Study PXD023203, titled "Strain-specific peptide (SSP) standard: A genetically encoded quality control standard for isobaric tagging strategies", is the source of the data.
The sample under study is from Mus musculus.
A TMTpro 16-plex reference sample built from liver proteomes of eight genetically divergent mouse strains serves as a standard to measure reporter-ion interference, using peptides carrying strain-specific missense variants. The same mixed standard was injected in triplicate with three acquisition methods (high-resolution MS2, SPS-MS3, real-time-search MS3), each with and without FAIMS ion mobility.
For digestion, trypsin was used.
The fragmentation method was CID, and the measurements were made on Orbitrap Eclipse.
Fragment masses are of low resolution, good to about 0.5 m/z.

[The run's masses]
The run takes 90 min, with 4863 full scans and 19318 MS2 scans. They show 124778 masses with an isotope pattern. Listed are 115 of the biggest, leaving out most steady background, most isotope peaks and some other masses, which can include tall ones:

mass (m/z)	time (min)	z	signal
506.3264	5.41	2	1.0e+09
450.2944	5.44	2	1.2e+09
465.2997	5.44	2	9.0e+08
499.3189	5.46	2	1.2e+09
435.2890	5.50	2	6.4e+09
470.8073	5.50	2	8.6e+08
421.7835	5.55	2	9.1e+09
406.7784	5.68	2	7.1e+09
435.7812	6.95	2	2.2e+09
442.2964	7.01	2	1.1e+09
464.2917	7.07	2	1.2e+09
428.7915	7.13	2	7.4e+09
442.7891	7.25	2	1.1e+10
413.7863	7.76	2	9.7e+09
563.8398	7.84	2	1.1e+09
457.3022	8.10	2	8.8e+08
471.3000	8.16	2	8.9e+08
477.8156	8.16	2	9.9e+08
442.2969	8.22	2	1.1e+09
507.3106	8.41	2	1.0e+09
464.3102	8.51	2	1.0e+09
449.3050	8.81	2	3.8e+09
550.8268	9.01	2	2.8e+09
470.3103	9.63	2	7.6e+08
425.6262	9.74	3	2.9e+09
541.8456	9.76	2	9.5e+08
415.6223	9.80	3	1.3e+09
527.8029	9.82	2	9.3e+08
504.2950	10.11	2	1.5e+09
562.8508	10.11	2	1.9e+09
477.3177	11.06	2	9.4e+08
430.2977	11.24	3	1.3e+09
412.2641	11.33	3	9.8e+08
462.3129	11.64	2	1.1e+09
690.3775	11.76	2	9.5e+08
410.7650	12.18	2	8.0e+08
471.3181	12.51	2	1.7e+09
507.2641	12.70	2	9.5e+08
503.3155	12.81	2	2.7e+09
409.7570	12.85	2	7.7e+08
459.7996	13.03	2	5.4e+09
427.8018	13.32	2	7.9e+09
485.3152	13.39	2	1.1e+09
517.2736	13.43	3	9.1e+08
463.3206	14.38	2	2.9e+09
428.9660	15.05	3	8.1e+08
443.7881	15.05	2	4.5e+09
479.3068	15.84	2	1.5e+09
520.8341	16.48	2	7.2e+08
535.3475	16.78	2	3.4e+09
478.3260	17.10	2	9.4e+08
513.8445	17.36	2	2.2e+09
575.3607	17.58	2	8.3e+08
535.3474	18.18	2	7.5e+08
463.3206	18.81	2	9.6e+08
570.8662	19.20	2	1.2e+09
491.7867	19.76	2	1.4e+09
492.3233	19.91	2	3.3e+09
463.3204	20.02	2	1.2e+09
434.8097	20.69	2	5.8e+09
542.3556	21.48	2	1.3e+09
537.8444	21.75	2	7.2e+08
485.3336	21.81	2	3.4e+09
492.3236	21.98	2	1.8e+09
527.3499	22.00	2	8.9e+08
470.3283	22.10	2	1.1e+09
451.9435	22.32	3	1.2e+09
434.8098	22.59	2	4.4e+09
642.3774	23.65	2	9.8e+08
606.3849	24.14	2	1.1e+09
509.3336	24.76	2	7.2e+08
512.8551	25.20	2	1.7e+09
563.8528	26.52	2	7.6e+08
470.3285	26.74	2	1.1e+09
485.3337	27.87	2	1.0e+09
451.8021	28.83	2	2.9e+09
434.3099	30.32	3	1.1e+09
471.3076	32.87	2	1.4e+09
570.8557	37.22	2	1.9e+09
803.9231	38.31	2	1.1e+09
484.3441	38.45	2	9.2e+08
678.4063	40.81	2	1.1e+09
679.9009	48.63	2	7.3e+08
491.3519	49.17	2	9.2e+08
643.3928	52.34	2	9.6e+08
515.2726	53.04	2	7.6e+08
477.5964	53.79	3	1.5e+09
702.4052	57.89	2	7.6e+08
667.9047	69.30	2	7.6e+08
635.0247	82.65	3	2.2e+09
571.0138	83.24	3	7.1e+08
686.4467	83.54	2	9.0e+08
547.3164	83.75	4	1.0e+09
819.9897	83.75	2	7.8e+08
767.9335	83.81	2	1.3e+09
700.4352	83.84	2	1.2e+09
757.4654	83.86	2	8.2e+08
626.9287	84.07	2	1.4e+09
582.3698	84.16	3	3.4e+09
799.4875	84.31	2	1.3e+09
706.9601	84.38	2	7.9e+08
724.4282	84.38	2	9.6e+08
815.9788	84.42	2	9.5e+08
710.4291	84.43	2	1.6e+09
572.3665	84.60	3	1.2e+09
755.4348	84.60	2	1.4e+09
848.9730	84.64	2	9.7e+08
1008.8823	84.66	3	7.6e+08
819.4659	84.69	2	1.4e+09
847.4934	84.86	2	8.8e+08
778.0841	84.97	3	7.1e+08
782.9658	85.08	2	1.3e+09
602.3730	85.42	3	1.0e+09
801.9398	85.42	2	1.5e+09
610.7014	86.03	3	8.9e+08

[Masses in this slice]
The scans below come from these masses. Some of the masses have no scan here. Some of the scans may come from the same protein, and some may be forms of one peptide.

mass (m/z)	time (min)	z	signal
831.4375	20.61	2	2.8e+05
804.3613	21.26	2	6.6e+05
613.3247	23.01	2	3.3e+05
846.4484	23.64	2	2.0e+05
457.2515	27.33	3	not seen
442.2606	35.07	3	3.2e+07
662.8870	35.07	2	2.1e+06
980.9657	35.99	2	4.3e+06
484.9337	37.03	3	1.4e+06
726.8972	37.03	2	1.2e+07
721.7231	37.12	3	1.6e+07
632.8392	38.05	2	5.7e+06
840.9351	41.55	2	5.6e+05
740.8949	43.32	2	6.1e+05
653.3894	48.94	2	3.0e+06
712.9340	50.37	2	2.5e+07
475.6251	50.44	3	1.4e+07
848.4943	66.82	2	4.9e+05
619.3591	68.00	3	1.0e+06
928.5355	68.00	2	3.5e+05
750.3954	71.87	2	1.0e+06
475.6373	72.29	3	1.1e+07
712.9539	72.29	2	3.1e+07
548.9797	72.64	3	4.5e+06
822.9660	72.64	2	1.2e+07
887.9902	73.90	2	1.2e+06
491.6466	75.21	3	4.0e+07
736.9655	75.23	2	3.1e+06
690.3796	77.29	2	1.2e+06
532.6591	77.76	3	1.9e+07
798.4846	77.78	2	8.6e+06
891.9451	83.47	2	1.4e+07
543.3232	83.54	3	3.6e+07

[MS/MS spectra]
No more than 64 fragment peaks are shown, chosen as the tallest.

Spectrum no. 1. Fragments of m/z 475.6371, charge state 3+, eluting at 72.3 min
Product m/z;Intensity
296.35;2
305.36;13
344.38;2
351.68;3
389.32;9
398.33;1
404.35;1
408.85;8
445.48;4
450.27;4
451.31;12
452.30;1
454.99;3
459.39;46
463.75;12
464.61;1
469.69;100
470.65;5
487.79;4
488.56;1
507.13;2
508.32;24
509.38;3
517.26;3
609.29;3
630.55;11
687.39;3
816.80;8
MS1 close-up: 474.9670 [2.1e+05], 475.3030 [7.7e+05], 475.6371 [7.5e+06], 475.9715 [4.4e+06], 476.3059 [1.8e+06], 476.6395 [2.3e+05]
Labelled peaks: 451.31 (y1 +K(tmtpro)), 508.32 (y2 +G), 609.29 (y3 +T), 305.36 (y3^2), 454.99 (y6^2 +LGE), 517.26 (b2 +(tmtpro)-VL), 630.55 (b3 +L), 687.39 (b4 +G), 408.85 (b5^2 +E), 459.39 (b6^2 +T), 487.79 (b7^2 +G), 389.32 (y5-H2O^2), 450.27 (b6-H2O^2), 469.69 (parent-H2O^3), 452.30 (y1 M+1), 509.38 (y2 M+1)
Best match: (tmtpro)-VLLGETGK(tmtpro) (99%)

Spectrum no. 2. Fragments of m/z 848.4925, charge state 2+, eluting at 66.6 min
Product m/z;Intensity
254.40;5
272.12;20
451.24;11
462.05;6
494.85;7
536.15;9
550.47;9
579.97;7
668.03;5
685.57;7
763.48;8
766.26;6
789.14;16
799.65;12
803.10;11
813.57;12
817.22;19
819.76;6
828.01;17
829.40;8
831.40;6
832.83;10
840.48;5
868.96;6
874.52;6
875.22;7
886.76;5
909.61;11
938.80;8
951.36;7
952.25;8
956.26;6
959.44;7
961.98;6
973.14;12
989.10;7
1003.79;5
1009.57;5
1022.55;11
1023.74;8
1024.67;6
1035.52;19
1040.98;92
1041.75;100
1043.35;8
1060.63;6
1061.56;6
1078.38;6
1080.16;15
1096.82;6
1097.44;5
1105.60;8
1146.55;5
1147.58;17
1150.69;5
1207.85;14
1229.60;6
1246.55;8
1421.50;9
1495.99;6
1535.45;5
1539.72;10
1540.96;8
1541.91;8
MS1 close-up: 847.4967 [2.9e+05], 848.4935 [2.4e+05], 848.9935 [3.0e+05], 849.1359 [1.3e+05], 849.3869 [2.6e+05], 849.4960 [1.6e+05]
Labelled peaks: none made
Best match: no peptide assigned

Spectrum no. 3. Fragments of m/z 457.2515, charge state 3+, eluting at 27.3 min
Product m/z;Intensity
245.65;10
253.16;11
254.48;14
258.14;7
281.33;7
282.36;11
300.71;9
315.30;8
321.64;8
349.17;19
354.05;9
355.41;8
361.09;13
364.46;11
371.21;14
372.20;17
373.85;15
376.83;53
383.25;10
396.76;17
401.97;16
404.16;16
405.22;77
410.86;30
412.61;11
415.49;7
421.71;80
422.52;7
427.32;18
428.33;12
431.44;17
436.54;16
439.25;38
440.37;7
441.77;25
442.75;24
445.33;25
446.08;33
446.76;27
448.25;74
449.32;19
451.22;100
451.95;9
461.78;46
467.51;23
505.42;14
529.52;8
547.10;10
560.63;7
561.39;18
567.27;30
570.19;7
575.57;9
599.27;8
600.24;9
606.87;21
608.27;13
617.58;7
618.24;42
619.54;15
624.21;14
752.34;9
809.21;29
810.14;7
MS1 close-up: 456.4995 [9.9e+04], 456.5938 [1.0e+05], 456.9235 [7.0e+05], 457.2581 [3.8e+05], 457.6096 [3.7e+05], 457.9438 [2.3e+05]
Labelled peaks: 361.09 (y3 +EGR), 448.25 (y4 +S), 281.33 (y5^2 +L), 618.24 (y6 +G), 373.85 (y7^2 +Q), 404.16 (b1 +(tmtpro)-V), 567.27 (b2 +Y), 624.21 (b3 +G), 752.34 (b4 +Q), 405.22 (b5^2 +G), 461.78 (b6^2 +L), 505.42 (b7^2 +S), 451.22 (parent-H2O^3), 449.32 (y4 M+1)
Best match: (tmtpro)-VYGQGLSEGR (99%)

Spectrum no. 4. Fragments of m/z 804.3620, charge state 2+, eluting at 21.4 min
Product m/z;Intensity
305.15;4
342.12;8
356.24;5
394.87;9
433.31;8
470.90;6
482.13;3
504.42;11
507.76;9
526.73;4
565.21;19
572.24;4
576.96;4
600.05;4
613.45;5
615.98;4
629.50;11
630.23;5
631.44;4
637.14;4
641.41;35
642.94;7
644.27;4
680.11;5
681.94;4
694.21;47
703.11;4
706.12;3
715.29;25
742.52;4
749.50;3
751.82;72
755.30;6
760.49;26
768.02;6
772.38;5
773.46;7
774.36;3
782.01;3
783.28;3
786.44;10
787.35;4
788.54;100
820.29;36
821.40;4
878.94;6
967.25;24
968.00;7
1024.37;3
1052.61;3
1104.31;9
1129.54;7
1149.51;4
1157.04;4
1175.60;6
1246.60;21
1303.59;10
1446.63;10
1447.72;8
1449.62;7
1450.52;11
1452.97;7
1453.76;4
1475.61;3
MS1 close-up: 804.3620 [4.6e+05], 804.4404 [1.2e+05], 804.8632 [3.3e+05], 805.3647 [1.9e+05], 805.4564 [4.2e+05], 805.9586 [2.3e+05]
Labelled peaks: 820.29 (y7), 967.25 (y8 +F), 1104.31 (y9 +H), 1175.60 (y10 +A), 433.31 (b1 +(tmtpro)-Q), 504.42 (b2 +A), 641.41 (b3 +H), 788.54 (b4 +F), 507.76 (b6^2 +PE), 1129.54 (b7 +D), 565.21 (b7^2), 694.21 (b9^2 +EE), 751.82 (b10^2 +D), 613.45 (a3), 760.49 (a4), 821.40 (y7 M+1)
Best match: (tmtpro)-QAHFPEDEEDS (99%)

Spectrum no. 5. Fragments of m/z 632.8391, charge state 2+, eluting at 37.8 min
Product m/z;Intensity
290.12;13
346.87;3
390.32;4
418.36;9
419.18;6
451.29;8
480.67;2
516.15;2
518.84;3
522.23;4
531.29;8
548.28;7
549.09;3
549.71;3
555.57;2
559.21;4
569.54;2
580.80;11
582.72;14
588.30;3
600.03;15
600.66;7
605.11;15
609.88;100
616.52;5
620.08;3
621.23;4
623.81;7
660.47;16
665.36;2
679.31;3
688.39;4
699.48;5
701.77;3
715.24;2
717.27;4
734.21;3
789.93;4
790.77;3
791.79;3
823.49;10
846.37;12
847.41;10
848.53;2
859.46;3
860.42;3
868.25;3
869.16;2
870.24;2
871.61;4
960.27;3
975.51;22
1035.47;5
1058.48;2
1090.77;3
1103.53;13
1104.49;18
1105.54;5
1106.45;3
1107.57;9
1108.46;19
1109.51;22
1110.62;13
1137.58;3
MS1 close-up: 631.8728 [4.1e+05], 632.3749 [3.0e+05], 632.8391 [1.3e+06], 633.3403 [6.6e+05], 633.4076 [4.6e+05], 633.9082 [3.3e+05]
Labelled peaks: 290.12 (y2 +S(fo)R), 548.28 (y4 +EE), 605.11 (y5 +G), 734.21 (y6 +E), 418.36 (b1 +(tmtpro)-L), 660.47 (b3 +LE), 846.37 (b5 +GE), 975.51 (b6 +E), 588.30 (y5-NH3), 699.48 (b4-H2O), 390.32 (a1), 549.09 (y4 M+1)
Best match: (tmtpro)-LLEGEES(fo)R (90%)

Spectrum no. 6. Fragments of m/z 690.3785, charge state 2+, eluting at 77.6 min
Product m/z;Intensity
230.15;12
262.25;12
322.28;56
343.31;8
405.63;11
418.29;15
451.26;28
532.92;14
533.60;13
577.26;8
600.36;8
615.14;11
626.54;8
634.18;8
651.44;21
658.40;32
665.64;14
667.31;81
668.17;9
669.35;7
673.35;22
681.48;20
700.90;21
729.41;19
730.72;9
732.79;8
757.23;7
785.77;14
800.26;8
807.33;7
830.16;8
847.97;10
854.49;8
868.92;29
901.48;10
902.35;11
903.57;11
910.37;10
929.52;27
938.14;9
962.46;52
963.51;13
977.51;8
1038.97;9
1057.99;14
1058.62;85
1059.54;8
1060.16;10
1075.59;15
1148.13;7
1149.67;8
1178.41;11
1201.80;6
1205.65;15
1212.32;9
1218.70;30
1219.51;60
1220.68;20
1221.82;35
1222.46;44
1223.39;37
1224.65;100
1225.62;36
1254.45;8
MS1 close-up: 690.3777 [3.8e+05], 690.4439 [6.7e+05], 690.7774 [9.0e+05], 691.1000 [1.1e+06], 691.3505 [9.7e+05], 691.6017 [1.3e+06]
Labelled peaks: 322.28 (y2 +FR), 451.26 (y3 +E), 651.44 (y5 +AE), 962.46 (y8 +S(fo)PV), 418.29 (b1 +(tmtpro)-L), 729.41 (b4 +S(fo)PV), 929.52 (b6 +AE), 1058.62 (b7 +E), 1205.65 (b8 +F), 681.48 (parent-H2O^2), 963.51 (y8 M+1), 1059.54 (b7 M+1)
Best match: (tmtpro)-LS(fo)PVAEEFR (90%)

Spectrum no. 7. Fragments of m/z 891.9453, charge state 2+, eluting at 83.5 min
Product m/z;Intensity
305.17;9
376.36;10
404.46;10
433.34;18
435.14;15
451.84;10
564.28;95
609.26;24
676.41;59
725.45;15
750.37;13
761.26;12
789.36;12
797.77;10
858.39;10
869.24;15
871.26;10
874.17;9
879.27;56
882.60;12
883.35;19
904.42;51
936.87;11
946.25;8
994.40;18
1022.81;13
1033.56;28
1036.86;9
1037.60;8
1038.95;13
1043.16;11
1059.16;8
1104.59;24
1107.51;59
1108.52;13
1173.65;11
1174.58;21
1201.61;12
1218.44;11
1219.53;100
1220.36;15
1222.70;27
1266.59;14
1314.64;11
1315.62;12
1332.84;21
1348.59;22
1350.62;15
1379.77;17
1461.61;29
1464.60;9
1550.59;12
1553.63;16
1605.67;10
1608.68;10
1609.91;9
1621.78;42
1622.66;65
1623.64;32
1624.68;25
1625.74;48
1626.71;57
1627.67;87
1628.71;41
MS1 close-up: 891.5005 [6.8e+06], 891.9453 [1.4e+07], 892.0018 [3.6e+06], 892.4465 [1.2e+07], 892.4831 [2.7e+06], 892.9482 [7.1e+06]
Labelled peaks: 435.14 (y3 +LFR), 564.28 (y4 +E), 750.37 (y6 +AD), 879.27 (y7 +E), 994.40 (y8 +D), 1107.51 (y9 +L), 1222.70 (y10 +D), 1350.62 (y11 +Q), 433.34 (b1 +(tmtpro)-Q), 676.41 (b3 +QD), 789.36 (b4 +L), 904.42 (b5 +D), 1033.56 (b6 +E), 1104.59 (b7 +A), 1219.53 (b8 +D), 1348.59 (b9 +E), 1461.61 (b10 +L), 1608.68 (b11 +F), 305.17 (y2-NH3), 1201.61 (b8-H2O), 1108.52 (y9 M+1), 1220.36 (b8 M+1)
Best match: (tmtpro)-QQDLDEADELFR (99%)

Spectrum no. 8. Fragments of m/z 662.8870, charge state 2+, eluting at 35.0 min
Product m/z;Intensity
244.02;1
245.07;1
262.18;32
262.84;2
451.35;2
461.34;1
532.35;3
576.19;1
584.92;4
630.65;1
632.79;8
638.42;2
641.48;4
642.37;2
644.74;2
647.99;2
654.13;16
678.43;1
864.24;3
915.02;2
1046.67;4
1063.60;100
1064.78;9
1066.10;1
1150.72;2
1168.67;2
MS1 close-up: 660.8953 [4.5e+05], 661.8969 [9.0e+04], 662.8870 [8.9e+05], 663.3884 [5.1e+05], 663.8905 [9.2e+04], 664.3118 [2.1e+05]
Labelled peaks: 262.18 (y2 +SR), 461.34 (b1 +(tmtpro)-R), 1063.60 (b6), 532.35 (b6^2), 1150.72 (b7 +S), 1046.67 (b6-NH3), 654.13 (parent-H2O^2), 1064.78 (b6 M+1)
Best match: (tmtpro)-RFQLVDSR (90%)

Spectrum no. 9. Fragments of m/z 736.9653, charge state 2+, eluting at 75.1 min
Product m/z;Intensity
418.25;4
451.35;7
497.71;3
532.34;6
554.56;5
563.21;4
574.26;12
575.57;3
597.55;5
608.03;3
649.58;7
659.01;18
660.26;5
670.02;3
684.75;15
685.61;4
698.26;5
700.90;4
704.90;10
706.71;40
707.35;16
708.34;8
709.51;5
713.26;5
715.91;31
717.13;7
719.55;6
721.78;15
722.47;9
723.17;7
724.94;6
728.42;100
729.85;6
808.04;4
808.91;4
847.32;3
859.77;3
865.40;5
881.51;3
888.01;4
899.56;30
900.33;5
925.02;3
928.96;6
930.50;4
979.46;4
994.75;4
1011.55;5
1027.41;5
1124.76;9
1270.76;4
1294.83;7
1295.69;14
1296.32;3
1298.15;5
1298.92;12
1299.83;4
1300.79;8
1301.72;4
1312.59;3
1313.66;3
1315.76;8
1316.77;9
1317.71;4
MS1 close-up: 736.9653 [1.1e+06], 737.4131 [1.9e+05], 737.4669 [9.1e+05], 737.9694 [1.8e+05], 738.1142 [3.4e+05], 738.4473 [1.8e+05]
Labelled peaks: 899.56 (y9), 418.25 (b1 +(tmtpro)-L), 574.26 (b2 +R), 1011.55 (b7), 1124.76 (b8 +L), 1298.92 (b10 +SS), 994.75 (b7-NH3), 1299.83 (b10 M+1)
Best match: (tmtpro)-LRPVAGLLSSR (95%)

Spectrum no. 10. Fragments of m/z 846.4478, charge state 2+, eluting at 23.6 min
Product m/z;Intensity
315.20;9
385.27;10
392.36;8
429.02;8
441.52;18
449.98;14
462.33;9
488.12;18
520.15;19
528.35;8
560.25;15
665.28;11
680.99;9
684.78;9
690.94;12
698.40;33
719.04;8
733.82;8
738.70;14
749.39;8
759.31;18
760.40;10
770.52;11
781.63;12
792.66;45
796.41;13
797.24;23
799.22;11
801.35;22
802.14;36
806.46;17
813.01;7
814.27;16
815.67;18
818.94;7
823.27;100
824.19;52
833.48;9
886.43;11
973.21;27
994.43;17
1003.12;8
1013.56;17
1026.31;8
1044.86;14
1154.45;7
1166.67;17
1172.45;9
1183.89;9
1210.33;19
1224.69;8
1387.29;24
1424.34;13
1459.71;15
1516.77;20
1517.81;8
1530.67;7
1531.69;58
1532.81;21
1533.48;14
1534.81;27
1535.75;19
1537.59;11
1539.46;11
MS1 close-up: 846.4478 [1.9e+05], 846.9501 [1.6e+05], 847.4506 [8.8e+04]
Labelled peaks: 488.12 (y4), 698.40 (y6 +PL), 799.22 (y7 +T), 886.43 (y8 +S), 973.21 (y9 +S), 1172.45 (y11 +QA), 392.36 (b1 +(tmtpro)-S), 520.15 (b3 +GA), 719.04 (b5 +QA), 806.46 (b6 +S), 994.43 (b8 +ST), 1154.45 (y11-H2O)
Best match: (tmtpro)-SGAQASSTPLS(fo)PTR (50%) / (tmtpro)-SGAQASSTPLSPT(fo)R (40%)

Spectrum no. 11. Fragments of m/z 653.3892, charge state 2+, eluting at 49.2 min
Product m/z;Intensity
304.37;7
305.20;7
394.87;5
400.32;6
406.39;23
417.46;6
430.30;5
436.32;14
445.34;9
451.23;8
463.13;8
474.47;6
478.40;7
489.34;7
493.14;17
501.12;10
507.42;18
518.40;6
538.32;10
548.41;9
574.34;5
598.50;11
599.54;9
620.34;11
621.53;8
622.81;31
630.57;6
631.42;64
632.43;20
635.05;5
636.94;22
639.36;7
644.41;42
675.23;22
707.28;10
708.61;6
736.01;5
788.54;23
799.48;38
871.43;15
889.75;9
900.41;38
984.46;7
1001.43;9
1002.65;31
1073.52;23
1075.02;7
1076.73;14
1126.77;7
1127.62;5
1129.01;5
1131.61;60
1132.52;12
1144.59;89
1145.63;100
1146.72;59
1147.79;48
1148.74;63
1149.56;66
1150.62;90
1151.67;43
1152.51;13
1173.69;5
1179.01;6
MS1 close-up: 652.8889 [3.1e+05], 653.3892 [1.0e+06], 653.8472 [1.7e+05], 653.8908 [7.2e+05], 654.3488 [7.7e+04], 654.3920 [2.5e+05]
Labelled peaks: none made
Best match: unassigned

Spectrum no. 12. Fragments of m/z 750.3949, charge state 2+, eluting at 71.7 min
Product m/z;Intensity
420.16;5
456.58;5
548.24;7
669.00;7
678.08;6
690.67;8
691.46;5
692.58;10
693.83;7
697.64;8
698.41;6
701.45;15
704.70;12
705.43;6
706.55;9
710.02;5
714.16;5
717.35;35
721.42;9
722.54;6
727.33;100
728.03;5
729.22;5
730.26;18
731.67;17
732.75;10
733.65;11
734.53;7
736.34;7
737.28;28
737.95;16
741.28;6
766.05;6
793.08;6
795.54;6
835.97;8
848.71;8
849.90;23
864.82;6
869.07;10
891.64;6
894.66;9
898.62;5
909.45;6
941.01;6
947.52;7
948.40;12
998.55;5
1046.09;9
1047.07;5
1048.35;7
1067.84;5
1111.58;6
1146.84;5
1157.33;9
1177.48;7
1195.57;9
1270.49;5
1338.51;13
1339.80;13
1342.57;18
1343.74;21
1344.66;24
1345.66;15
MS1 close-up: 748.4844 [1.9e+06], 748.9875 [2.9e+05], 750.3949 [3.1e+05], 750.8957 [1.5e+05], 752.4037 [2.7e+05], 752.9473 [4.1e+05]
Labelled peaks: none made
Best match: no reliable match

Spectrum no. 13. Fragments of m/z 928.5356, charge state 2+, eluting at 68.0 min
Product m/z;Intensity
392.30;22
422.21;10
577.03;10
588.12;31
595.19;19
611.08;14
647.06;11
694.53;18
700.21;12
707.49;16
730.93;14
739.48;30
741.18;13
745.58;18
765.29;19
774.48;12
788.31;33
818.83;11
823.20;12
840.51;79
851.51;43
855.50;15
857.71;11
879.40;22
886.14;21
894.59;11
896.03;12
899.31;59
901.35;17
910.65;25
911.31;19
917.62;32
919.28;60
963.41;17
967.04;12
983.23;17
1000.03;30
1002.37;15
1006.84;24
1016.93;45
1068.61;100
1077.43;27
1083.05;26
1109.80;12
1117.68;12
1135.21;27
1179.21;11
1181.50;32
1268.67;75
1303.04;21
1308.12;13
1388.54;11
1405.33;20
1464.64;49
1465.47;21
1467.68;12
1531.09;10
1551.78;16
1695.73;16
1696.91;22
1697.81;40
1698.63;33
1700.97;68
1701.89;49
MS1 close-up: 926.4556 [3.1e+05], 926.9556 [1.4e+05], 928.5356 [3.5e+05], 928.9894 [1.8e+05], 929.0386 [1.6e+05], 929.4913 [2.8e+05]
Labelled peaks: 595.19 (y3 +GSK(tmtpro)), 739.48 (y5 +GS), 840.51 (y6 +T), 1068.61 (y8 +EV), 1181.50 (y9 +I), 1268.67 (y10 +S), 1464.64 (y12 +PV), 392.30 (b1 +(tmtpro)-S), 588.12 (b3 +PV), 788.31 (b5 +SI), 917.62 (b6 +E), 1117.68 (b8 +VT), 919.28 (parent-H2O^2), 1465.47 (y12 M+1)
Best match: (tmtpro)-SPVSIEVTGSGSK(tmtpro) (99%)

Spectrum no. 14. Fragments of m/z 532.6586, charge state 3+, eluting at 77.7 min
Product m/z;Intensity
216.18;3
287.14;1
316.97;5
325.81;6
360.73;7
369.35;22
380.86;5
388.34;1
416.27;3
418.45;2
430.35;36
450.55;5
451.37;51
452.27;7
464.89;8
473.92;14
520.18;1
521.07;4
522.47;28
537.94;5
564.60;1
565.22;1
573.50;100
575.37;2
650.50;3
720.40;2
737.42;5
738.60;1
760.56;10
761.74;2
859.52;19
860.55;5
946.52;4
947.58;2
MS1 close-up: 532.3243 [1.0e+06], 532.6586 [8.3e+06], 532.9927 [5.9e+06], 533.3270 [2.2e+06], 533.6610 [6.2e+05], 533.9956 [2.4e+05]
Labelled peaks: 451.37 (y1 +K(tmtpro)), 522.47 (y2 +A), 650.50 (y3 +Q), 325.81 (y3^2), 737.42 (y4 +S), 369.35 (y4^2), 418.45 (b1 +(tmtpro)-I), 760.56 (b4 +LND), 380.86 (b4^2), 859.52 (b5 +V), 430.35 (b5^2), 946.52 (b6 +S), 473.92 (b6^2), 537.94 (b7^2 +Q), 573.50 (b8^2 +A), 720.40 (y4-NH3), 464.89 (b6-H2O^2), 452.27 (y1 M+1), 738.60 (y4 M+1), 761.74 (b4 M+1), 860.55 (b5 M+1), 947.58 (b6 M+1)
Best match: (tmtpro)-ILNDVSQAK(tmtpro) (99%)

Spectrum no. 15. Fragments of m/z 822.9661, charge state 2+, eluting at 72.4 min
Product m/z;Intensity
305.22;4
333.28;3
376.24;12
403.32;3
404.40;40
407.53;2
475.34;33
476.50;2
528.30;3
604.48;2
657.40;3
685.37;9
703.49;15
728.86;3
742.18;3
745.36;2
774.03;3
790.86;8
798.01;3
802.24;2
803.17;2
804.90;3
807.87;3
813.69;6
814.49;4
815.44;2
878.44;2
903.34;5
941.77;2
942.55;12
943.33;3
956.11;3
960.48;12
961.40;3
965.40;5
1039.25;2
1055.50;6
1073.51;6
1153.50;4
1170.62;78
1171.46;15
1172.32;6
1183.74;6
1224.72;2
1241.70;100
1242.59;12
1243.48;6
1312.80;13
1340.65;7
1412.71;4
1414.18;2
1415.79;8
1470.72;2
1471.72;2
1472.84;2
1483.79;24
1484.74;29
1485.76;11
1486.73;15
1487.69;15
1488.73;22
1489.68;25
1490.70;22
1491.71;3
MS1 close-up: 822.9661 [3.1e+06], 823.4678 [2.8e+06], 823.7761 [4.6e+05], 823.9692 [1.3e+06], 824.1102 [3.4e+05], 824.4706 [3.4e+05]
Labelled peaks: 333.28 (y3 +SAR), 703.49 (y6 +LQE), 960.48 (y9 +GAE), 1073.51 (y10 +L), 1170.62 (y11 +P), 1241.70 (y12 +A), 404.40 (b1 +(tmtpro)-V), 475.34 (b2 +A), 813.69 (b6), 942.55 (b7 +E), 1183.74 (b9 +LQ), 1312.80 (b10 +E), 1470.72 (b12 +SA), 1224.72 (y12-NH3), 376.24 (a1), 657.40 (a4), 685.37 (y6-H2O or b4), 476.50 (b2 M+1), 961.40 (y9 M+1), 1171.46 (y11 M+1), 1242.59 (y12 M+1), 1471.72 (b12 M+1)
Best match: (tmtpro)-VAPLGAELQESAR (99%)

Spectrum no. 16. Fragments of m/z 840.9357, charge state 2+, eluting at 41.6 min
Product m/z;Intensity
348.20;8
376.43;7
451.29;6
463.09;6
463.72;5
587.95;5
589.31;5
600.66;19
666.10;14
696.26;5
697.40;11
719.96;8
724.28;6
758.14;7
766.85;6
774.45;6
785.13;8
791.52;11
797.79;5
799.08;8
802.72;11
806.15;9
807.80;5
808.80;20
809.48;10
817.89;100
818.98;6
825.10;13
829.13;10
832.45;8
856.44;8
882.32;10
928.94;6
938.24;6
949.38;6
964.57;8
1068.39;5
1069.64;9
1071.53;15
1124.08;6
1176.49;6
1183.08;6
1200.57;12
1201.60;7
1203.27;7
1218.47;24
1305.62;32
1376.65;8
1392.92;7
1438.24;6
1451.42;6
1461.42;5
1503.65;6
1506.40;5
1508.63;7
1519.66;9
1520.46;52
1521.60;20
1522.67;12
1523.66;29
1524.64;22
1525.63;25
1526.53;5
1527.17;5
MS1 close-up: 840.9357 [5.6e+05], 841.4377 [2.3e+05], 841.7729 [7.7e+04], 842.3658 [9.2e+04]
Labelled peaks: 589.31 (y5), 856.44 (y8 +GPI), 1071.53 (y10 +SQ), 1218.47 (y11 +F), 1305.62 (y12 +S), 463.09 (b2 +(tmtpro)-AS), 697.40 (b4 +FS), 825.10 (b5 +Q), 882.32 (b6 +G), 1200.57 (y11-H2O), 348.20 (a1)
Best match: (tmtpro)-ASFSQGPINS(fo)ANR (85%) / something unlisted (15%)

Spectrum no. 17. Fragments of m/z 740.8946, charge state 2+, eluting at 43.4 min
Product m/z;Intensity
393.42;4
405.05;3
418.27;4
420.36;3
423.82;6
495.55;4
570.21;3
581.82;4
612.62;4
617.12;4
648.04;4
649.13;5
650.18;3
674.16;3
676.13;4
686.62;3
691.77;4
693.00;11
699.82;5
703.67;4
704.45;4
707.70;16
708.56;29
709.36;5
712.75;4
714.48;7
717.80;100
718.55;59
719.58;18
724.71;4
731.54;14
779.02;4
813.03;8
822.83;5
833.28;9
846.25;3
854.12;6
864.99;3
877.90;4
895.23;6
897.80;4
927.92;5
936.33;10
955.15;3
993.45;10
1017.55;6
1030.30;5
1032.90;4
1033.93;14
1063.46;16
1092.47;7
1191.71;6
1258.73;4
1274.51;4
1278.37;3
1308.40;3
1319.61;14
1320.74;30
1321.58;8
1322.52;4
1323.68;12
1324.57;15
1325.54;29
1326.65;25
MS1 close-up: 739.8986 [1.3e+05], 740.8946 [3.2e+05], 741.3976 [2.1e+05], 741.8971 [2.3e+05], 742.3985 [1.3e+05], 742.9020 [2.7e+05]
Labelled peaks: 833.28 (y7), 1063.46 (y9 +TE), 418.27 (b1 +(tmtpro)-I), 993.45 (b6), 1092.47 (b7 +V), 1191.71 (b8 +V)
Best match: (tmtpro)-ITESEEVVS(fo)R (85%) / something unlisted (15%)

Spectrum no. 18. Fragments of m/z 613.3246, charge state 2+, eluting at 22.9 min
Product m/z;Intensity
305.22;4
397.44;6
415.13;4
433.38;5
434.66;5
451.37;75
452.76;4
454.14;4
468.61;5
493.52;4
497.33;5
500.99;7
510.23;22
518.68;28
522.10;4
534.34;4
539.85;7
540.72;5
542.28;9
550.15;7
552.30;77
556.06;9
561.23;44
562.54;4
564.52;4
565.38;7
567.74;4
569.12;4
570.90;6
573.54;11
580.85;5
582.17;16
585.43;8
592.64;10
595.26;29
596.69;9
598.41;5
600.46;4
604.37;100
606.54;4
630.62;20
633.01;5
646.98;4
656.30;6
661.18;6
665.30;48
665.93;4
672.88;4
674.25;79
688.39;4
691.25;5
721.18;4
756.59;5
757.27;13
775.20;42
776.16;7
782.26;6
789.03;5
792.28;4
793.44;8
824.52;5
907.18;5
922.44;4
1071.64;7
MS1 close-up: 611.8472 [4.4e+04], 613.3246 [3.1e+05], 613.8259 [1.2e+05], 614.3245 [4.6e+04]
Labelled peaks: 451.37 (y1 +K(tmtpro)), 552.30 (y2 +T), 665.30 (y3 +L), 793.44 (y4 +Q), 518.68 (y6^2 +EN), 561.23 (b4), 674.25 (b5 +L), 775.20 (b6 +T), 534.34 (y2-H2O), 415.13 (b3-H2O), 656.30 (b5-H2O), 757.27 (b6-H2O), 604.37 (parent-H2O^2), 776.16 (b6 M+1)
Best match: (ac)-M(ox)ENQLTK(tmtpro) (99%)

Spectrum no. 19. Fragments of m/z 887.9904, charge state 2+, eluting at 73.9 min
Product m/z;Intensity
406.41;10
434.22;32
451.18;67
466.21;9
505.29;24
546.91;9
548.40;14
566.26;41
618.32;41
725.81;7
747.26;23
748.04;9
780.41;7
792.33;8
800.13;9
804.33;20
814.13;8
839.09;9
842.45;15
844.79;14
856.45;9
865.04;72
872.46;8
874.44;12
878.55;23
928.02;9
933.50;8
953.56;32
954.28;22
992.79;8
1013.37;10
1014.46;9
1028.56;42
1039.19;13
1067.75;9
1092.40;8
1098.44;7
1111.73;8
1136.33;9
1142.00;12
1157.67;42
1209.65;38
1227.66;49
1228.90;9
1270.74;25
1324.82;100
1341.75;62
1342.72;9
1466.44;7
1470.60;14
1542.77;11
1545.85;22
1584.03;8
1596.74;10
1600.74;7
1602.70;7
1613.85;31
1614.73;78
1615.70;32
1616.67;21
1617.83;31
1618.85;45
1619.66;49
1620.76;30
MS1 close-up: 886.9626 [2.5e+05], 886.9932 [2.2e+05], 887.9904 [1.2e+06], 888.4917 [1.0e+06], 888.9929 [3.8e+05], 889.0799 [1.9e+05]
Labelled peaks: 451.18 (y1 +K(tmtpro)), 566.26 (y2 +D), 842.45 (y4 +YI), 1028.56 (y6 +GT(fo)), 1157.67 (y7 +E), 1270.74 (y8 +I), 1341.75 (y9 +A), 434.22 (b1 +(tmtpro)-E), 505.29 (b2 +A), 618.32 (b3 +I), 747.26 (b4 +E), 804.33 (b5 +G), 933.50 (b6 +T(fo)), 1209.65 (b8 +YI), 1324.82 (b9 +D), 548.40 (y2-H2O), 406.41 (a1), 1342.72 (y9 M+1)
Best match: (tmtpro)-EAIEGT(fo)YIDK(tmtpro) (90%)

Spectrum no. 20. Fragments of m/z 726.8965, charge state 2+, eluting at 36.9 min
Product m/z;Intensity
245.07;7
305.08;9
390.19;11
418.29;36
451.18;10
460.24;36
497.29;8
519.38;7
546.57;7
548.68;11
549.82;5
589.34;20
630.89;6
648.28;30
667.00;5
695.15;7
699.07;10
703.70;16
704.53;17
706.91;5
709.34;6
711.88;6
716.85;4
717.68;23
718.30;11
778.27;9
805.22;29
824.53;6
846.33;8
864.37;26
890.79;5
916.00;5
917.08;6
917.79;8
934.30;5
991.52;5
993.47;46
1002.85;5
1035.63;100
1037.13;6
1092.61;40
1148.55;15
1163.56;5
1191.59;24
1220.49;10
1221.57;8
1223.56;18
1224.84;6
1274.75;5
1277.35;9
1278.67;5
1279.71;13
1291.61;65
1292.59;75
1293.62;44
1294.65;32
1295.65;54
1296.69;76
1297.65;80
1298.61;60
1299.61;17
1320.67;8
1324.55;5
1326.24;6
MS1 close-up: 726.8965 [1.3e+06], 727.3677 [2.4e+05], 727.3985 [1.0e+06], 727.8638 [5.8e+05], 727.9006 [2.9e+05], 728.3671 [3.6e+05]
Against scan 17, this peptide measures about 28.00 Da lighter. Shared peaks include that scan's b1, b6, b7 and b8. Shifted by that mass: that scan's y7 to 805.22, y9 to 1035.63.
Labelled peaks: 460.24 (y4), 589.34 (y5 +E), 718.30 (y6 +E), 805.22 (y7 +S), 934.30 (y8 +E), 1035.63 (y9 +T), 418.29 (b1 +(tmtpro)-I), 519.38 (b2 +T), 648.28 (b3 +E), 864.37 (b5 +SE), 993.47 (b6 +E), 1092.61 (b7 +V), 1191.59 (b8 +V), 1278.67 (b9 +S), 245.07 (y2-NH3), 846.33 (b5-H2O), 390.19 (a1), 1163.56 (a8), 717.68 (parent-H2O^2)
Best match: (tmtpro)-ITESEEVVSR (99%)

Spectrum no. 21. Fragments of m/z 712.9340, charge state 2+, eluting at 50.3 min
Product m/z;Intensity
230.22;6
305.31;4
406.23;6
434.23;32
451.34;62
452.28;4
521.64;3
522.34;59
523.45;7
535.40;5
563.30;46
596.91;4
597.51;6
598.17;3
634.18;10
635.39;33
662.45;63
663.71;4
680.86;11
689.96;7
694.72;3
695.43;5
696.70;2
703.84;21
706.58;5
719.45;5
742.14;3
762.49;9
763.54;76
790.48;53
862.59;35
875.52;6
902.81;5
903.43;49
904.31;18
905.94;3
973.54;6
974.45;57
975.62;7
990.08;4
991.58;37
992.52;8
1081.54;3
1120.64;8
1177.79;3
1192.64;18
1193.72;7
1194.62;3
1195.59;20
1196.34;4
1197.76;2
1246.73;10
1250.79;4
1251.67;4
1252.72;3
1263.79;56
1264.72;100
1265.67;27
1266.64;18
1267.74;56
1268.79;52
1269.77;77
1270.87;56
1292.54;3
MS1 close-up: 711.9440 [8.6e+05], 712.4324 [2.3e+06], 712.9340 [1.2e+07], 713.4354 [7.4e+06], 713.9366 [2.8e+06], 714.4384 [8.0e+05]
Labelled peaks: 451.34 (y1 +K(tmtpro)), 522.34 (y2 +A), 635.39 (y3 +L), 706.58 (y4 +A), 763.54 (y5 +G), 862.59 (y6 +V), 991.58 (y7 +E), 434.23 (b1 +(tmtpro)-E), 563.30 (b2 +E), 662.45 (b3 +V), 719.45 (b4 +G), 790.48 (b5 +A), 903.43 (b6 +L), 974.45 (b7 +A), 973.54 (y7-H2O), 406.23 (a1), 535.40 (a2), 762.49 (a5), 875.52 (a6), 703.84 (parent-H2O^2), 452.28 (y1 M+1), 523.45 (y2 M+1), 904.31 (b6 M+1), 975.62 (b7 M+1), 992.52 (y7 M+1)
Best match: (tmtpro)-EEVGALAK(tmtpro) (99%)

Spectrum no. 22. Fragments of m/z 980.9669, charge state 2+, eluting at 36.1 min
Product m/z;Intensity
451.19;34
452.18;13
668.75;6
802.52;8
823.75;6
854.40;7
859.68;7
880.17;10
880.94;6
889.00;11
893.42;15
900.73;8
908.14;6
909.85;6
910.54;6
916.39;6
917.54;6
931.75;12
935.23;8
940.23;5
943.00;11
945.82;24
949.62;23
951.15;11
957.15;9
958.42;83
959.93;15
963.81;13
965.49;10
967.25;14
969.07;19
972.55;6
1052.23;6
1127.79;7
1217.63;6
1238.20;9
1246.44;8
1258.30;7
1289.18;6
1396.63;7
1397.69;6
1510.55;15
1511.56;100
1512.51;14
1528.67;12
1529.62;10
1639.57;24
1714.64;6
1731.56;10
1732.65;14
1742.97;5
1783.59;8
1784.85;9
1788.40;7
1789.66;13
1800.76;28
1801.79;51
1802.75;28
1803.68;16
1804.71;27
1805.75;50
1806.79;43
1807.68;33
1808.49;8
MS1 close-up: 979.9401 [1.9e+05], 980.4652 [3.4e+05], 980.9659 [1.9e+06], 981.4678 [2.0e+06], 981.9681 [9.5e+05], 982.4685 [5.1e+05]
Labelled peaks: none made
Best match: no reliable match

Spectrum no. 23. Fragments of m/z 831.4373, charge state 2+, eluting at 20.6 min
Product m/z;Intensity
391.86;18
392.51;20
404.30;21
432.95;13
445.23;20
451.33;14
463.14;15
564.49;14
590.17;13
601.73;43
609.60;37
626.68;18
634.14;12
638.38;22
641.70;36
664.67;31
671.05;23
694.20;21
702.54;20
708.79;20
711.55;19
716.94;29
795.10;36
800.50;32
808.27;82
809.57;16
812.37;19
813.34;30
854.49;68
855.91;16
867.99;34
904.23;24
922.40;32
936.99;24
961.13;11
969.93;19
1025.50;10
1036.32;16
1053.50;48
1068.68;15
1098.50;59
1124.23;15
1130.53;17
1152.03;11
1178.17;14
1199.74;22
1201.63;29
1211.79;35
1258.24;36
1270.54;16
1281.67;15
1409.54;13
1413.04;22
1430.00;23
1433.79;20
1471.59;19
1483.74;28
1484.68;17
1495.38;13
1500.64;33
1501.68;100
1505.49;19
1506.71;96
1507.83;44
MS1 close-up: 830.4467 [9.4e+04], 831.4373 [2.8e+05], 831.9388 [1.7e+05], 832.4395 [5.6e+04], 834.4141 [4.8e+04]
Labelled peaks: 451.33 (y1 +K(tmtpro)), 609.60 (y3 +AS), 854.49 (y5 +NM), 1098.50 (y7 +ED), 1199.74 (y8 +T), 1270.54 (y9 +A), 463.14 (b2 +(tmtpro)-SA), 564.49 (b3 +T), 808.27 (b5 +ED), 922.40 (b6 +N), 1053.50 (b7 +M), 1211.79 (b9 +AS), 445.23 (b2-H2O), 1036.32 (b7-NH3)
Best match: (tmtpro)-SATEDNMASK(tmtpro) (99%)

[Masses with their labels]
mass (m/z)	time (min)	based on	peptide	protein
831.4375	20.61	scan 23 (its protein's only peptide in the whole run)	(tmtpro)-SATEDNMASK(tmtpro)	Bhmt2 (rests on one peptide)
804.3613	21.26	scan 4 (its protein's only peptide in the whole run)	(tmtpro)-QAHFPEDEEDS	Nadk (rests on one peptide)
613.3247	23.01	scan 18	(ac)-M(ox)ENQLTK(tmtpro)	Crot
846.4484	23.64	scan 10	(tmtpro)-SGAQASSTPLS(fo)PTR (site uncertain)	Lmna
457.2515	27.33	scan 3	(tmtpro)-VYGQGLSEGR	Flnb
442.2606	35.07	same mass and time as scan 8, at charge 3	(tmtpro)-RFQLVDSR	Tst
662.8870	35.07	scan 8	(tmtpro)-RFQLVDSR	Tst
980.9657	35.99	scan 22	unassigned	-
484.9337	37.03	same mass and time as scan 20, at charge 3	(tmtpro)-ITESEEVVSR	Lmna
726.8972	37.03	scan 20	(tmtpro)-ITESEEVVSR	Lmna
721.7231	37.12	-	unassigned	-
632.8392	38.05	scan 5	(tmtpro)-LLEGEES(fo)R	Krt8 (or a close relative)
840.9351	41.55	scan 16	(tmtpro)-ASFSQGPINS(fo)ANR	Lypla1
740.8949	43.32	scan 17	(tmtpro)-ITESEEVVS(fo)R	Lmna
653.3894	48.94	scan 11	unassigned	-
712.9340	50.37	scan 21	(tmtpro)-EEVGALAK(tmtpro)	Pah
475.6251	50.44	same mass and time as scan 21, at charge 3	(tmtpro)-EEVGALAK(tmtpro)	Pah
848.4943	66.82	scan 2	unassigned	-
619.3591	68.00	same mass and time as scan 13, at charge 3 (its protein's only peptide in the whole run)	(tmtpro)-SPVSIEVTGSGSK(tmtpro)	C8a (rests on one peptide)
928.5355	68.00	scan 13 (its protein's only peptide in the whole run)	(tmtpro)-SPVSIEVTGSGSK(tmtpro)	C8a (rests on one peptide)
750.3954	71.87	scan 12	unassigned	-
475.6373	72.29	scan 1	(tmtpro)-VLLGETGK(tmtpro)	Rps11
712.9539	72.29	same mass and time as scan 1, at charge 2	(tmtpro)-VLLGETGK(tmtpro)	Rps11
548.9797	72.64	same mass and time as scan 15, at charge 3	(tmtpro)-VAPLGAELQESAR	Apoa1
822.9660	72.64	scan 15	(tmtpro)-VAPLGAELQESAR	Apoa1
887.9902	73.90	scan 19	(tmtpro)-EAIEGT(fo)YIDK(tmtpro)	Rps11
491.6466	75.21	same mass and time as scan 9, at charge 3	(tmtpro)-LRPVAGLLSSR	Pah
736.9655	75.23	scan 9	(tmtpro)-LRPVAGLLSSR	Pah
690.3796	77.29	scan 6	(tmtpro)-LS(fo)PVAEEFR	Apoa1
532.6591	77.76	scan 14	(tmtpro)-ILNDVSQAK(tmtpro)	Crot
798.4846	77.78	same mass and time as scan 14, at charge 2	(tmtpro)-ILNDVSQAK(tmtpro)	Crot
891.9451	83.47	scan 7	(tmtpro)-QQDLDEADELFR	Cyp8b1
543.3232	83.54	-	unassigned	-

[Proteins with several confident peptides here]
- Scans 1 and 19: 2 peptides of Small ribosomal subunit protein uS17 (Rps11, P62281). These scans cover residues 23-30 and 49-58 of its 158 residues.
- Scans 6 and 15: 2 peptides of Apolipoprotein A-I (Apoa1, Q00623). These scans cover residues 142-154 and 164-172 of its 264 residues.
- Scans 9 and 21: 2 peptides of Phenylalanine-4-hydroxylase (Pah, P16331). These scans cover residues 43-50 and 242-252 of its 453 residues.
- Scans 10, 17 and 20: 2 peptides of Prelamin-A/C (Lmna, P48678). These scans cover residues 12-25 and 63-72 of its 665 residues.
- Scans 14 and 18: 2 peptides of Peroxisomal carnitine O-octanoyltransferase (Crot, Q9DC50). These scans cover residues 1-7 and 376-384 of its 612 residues.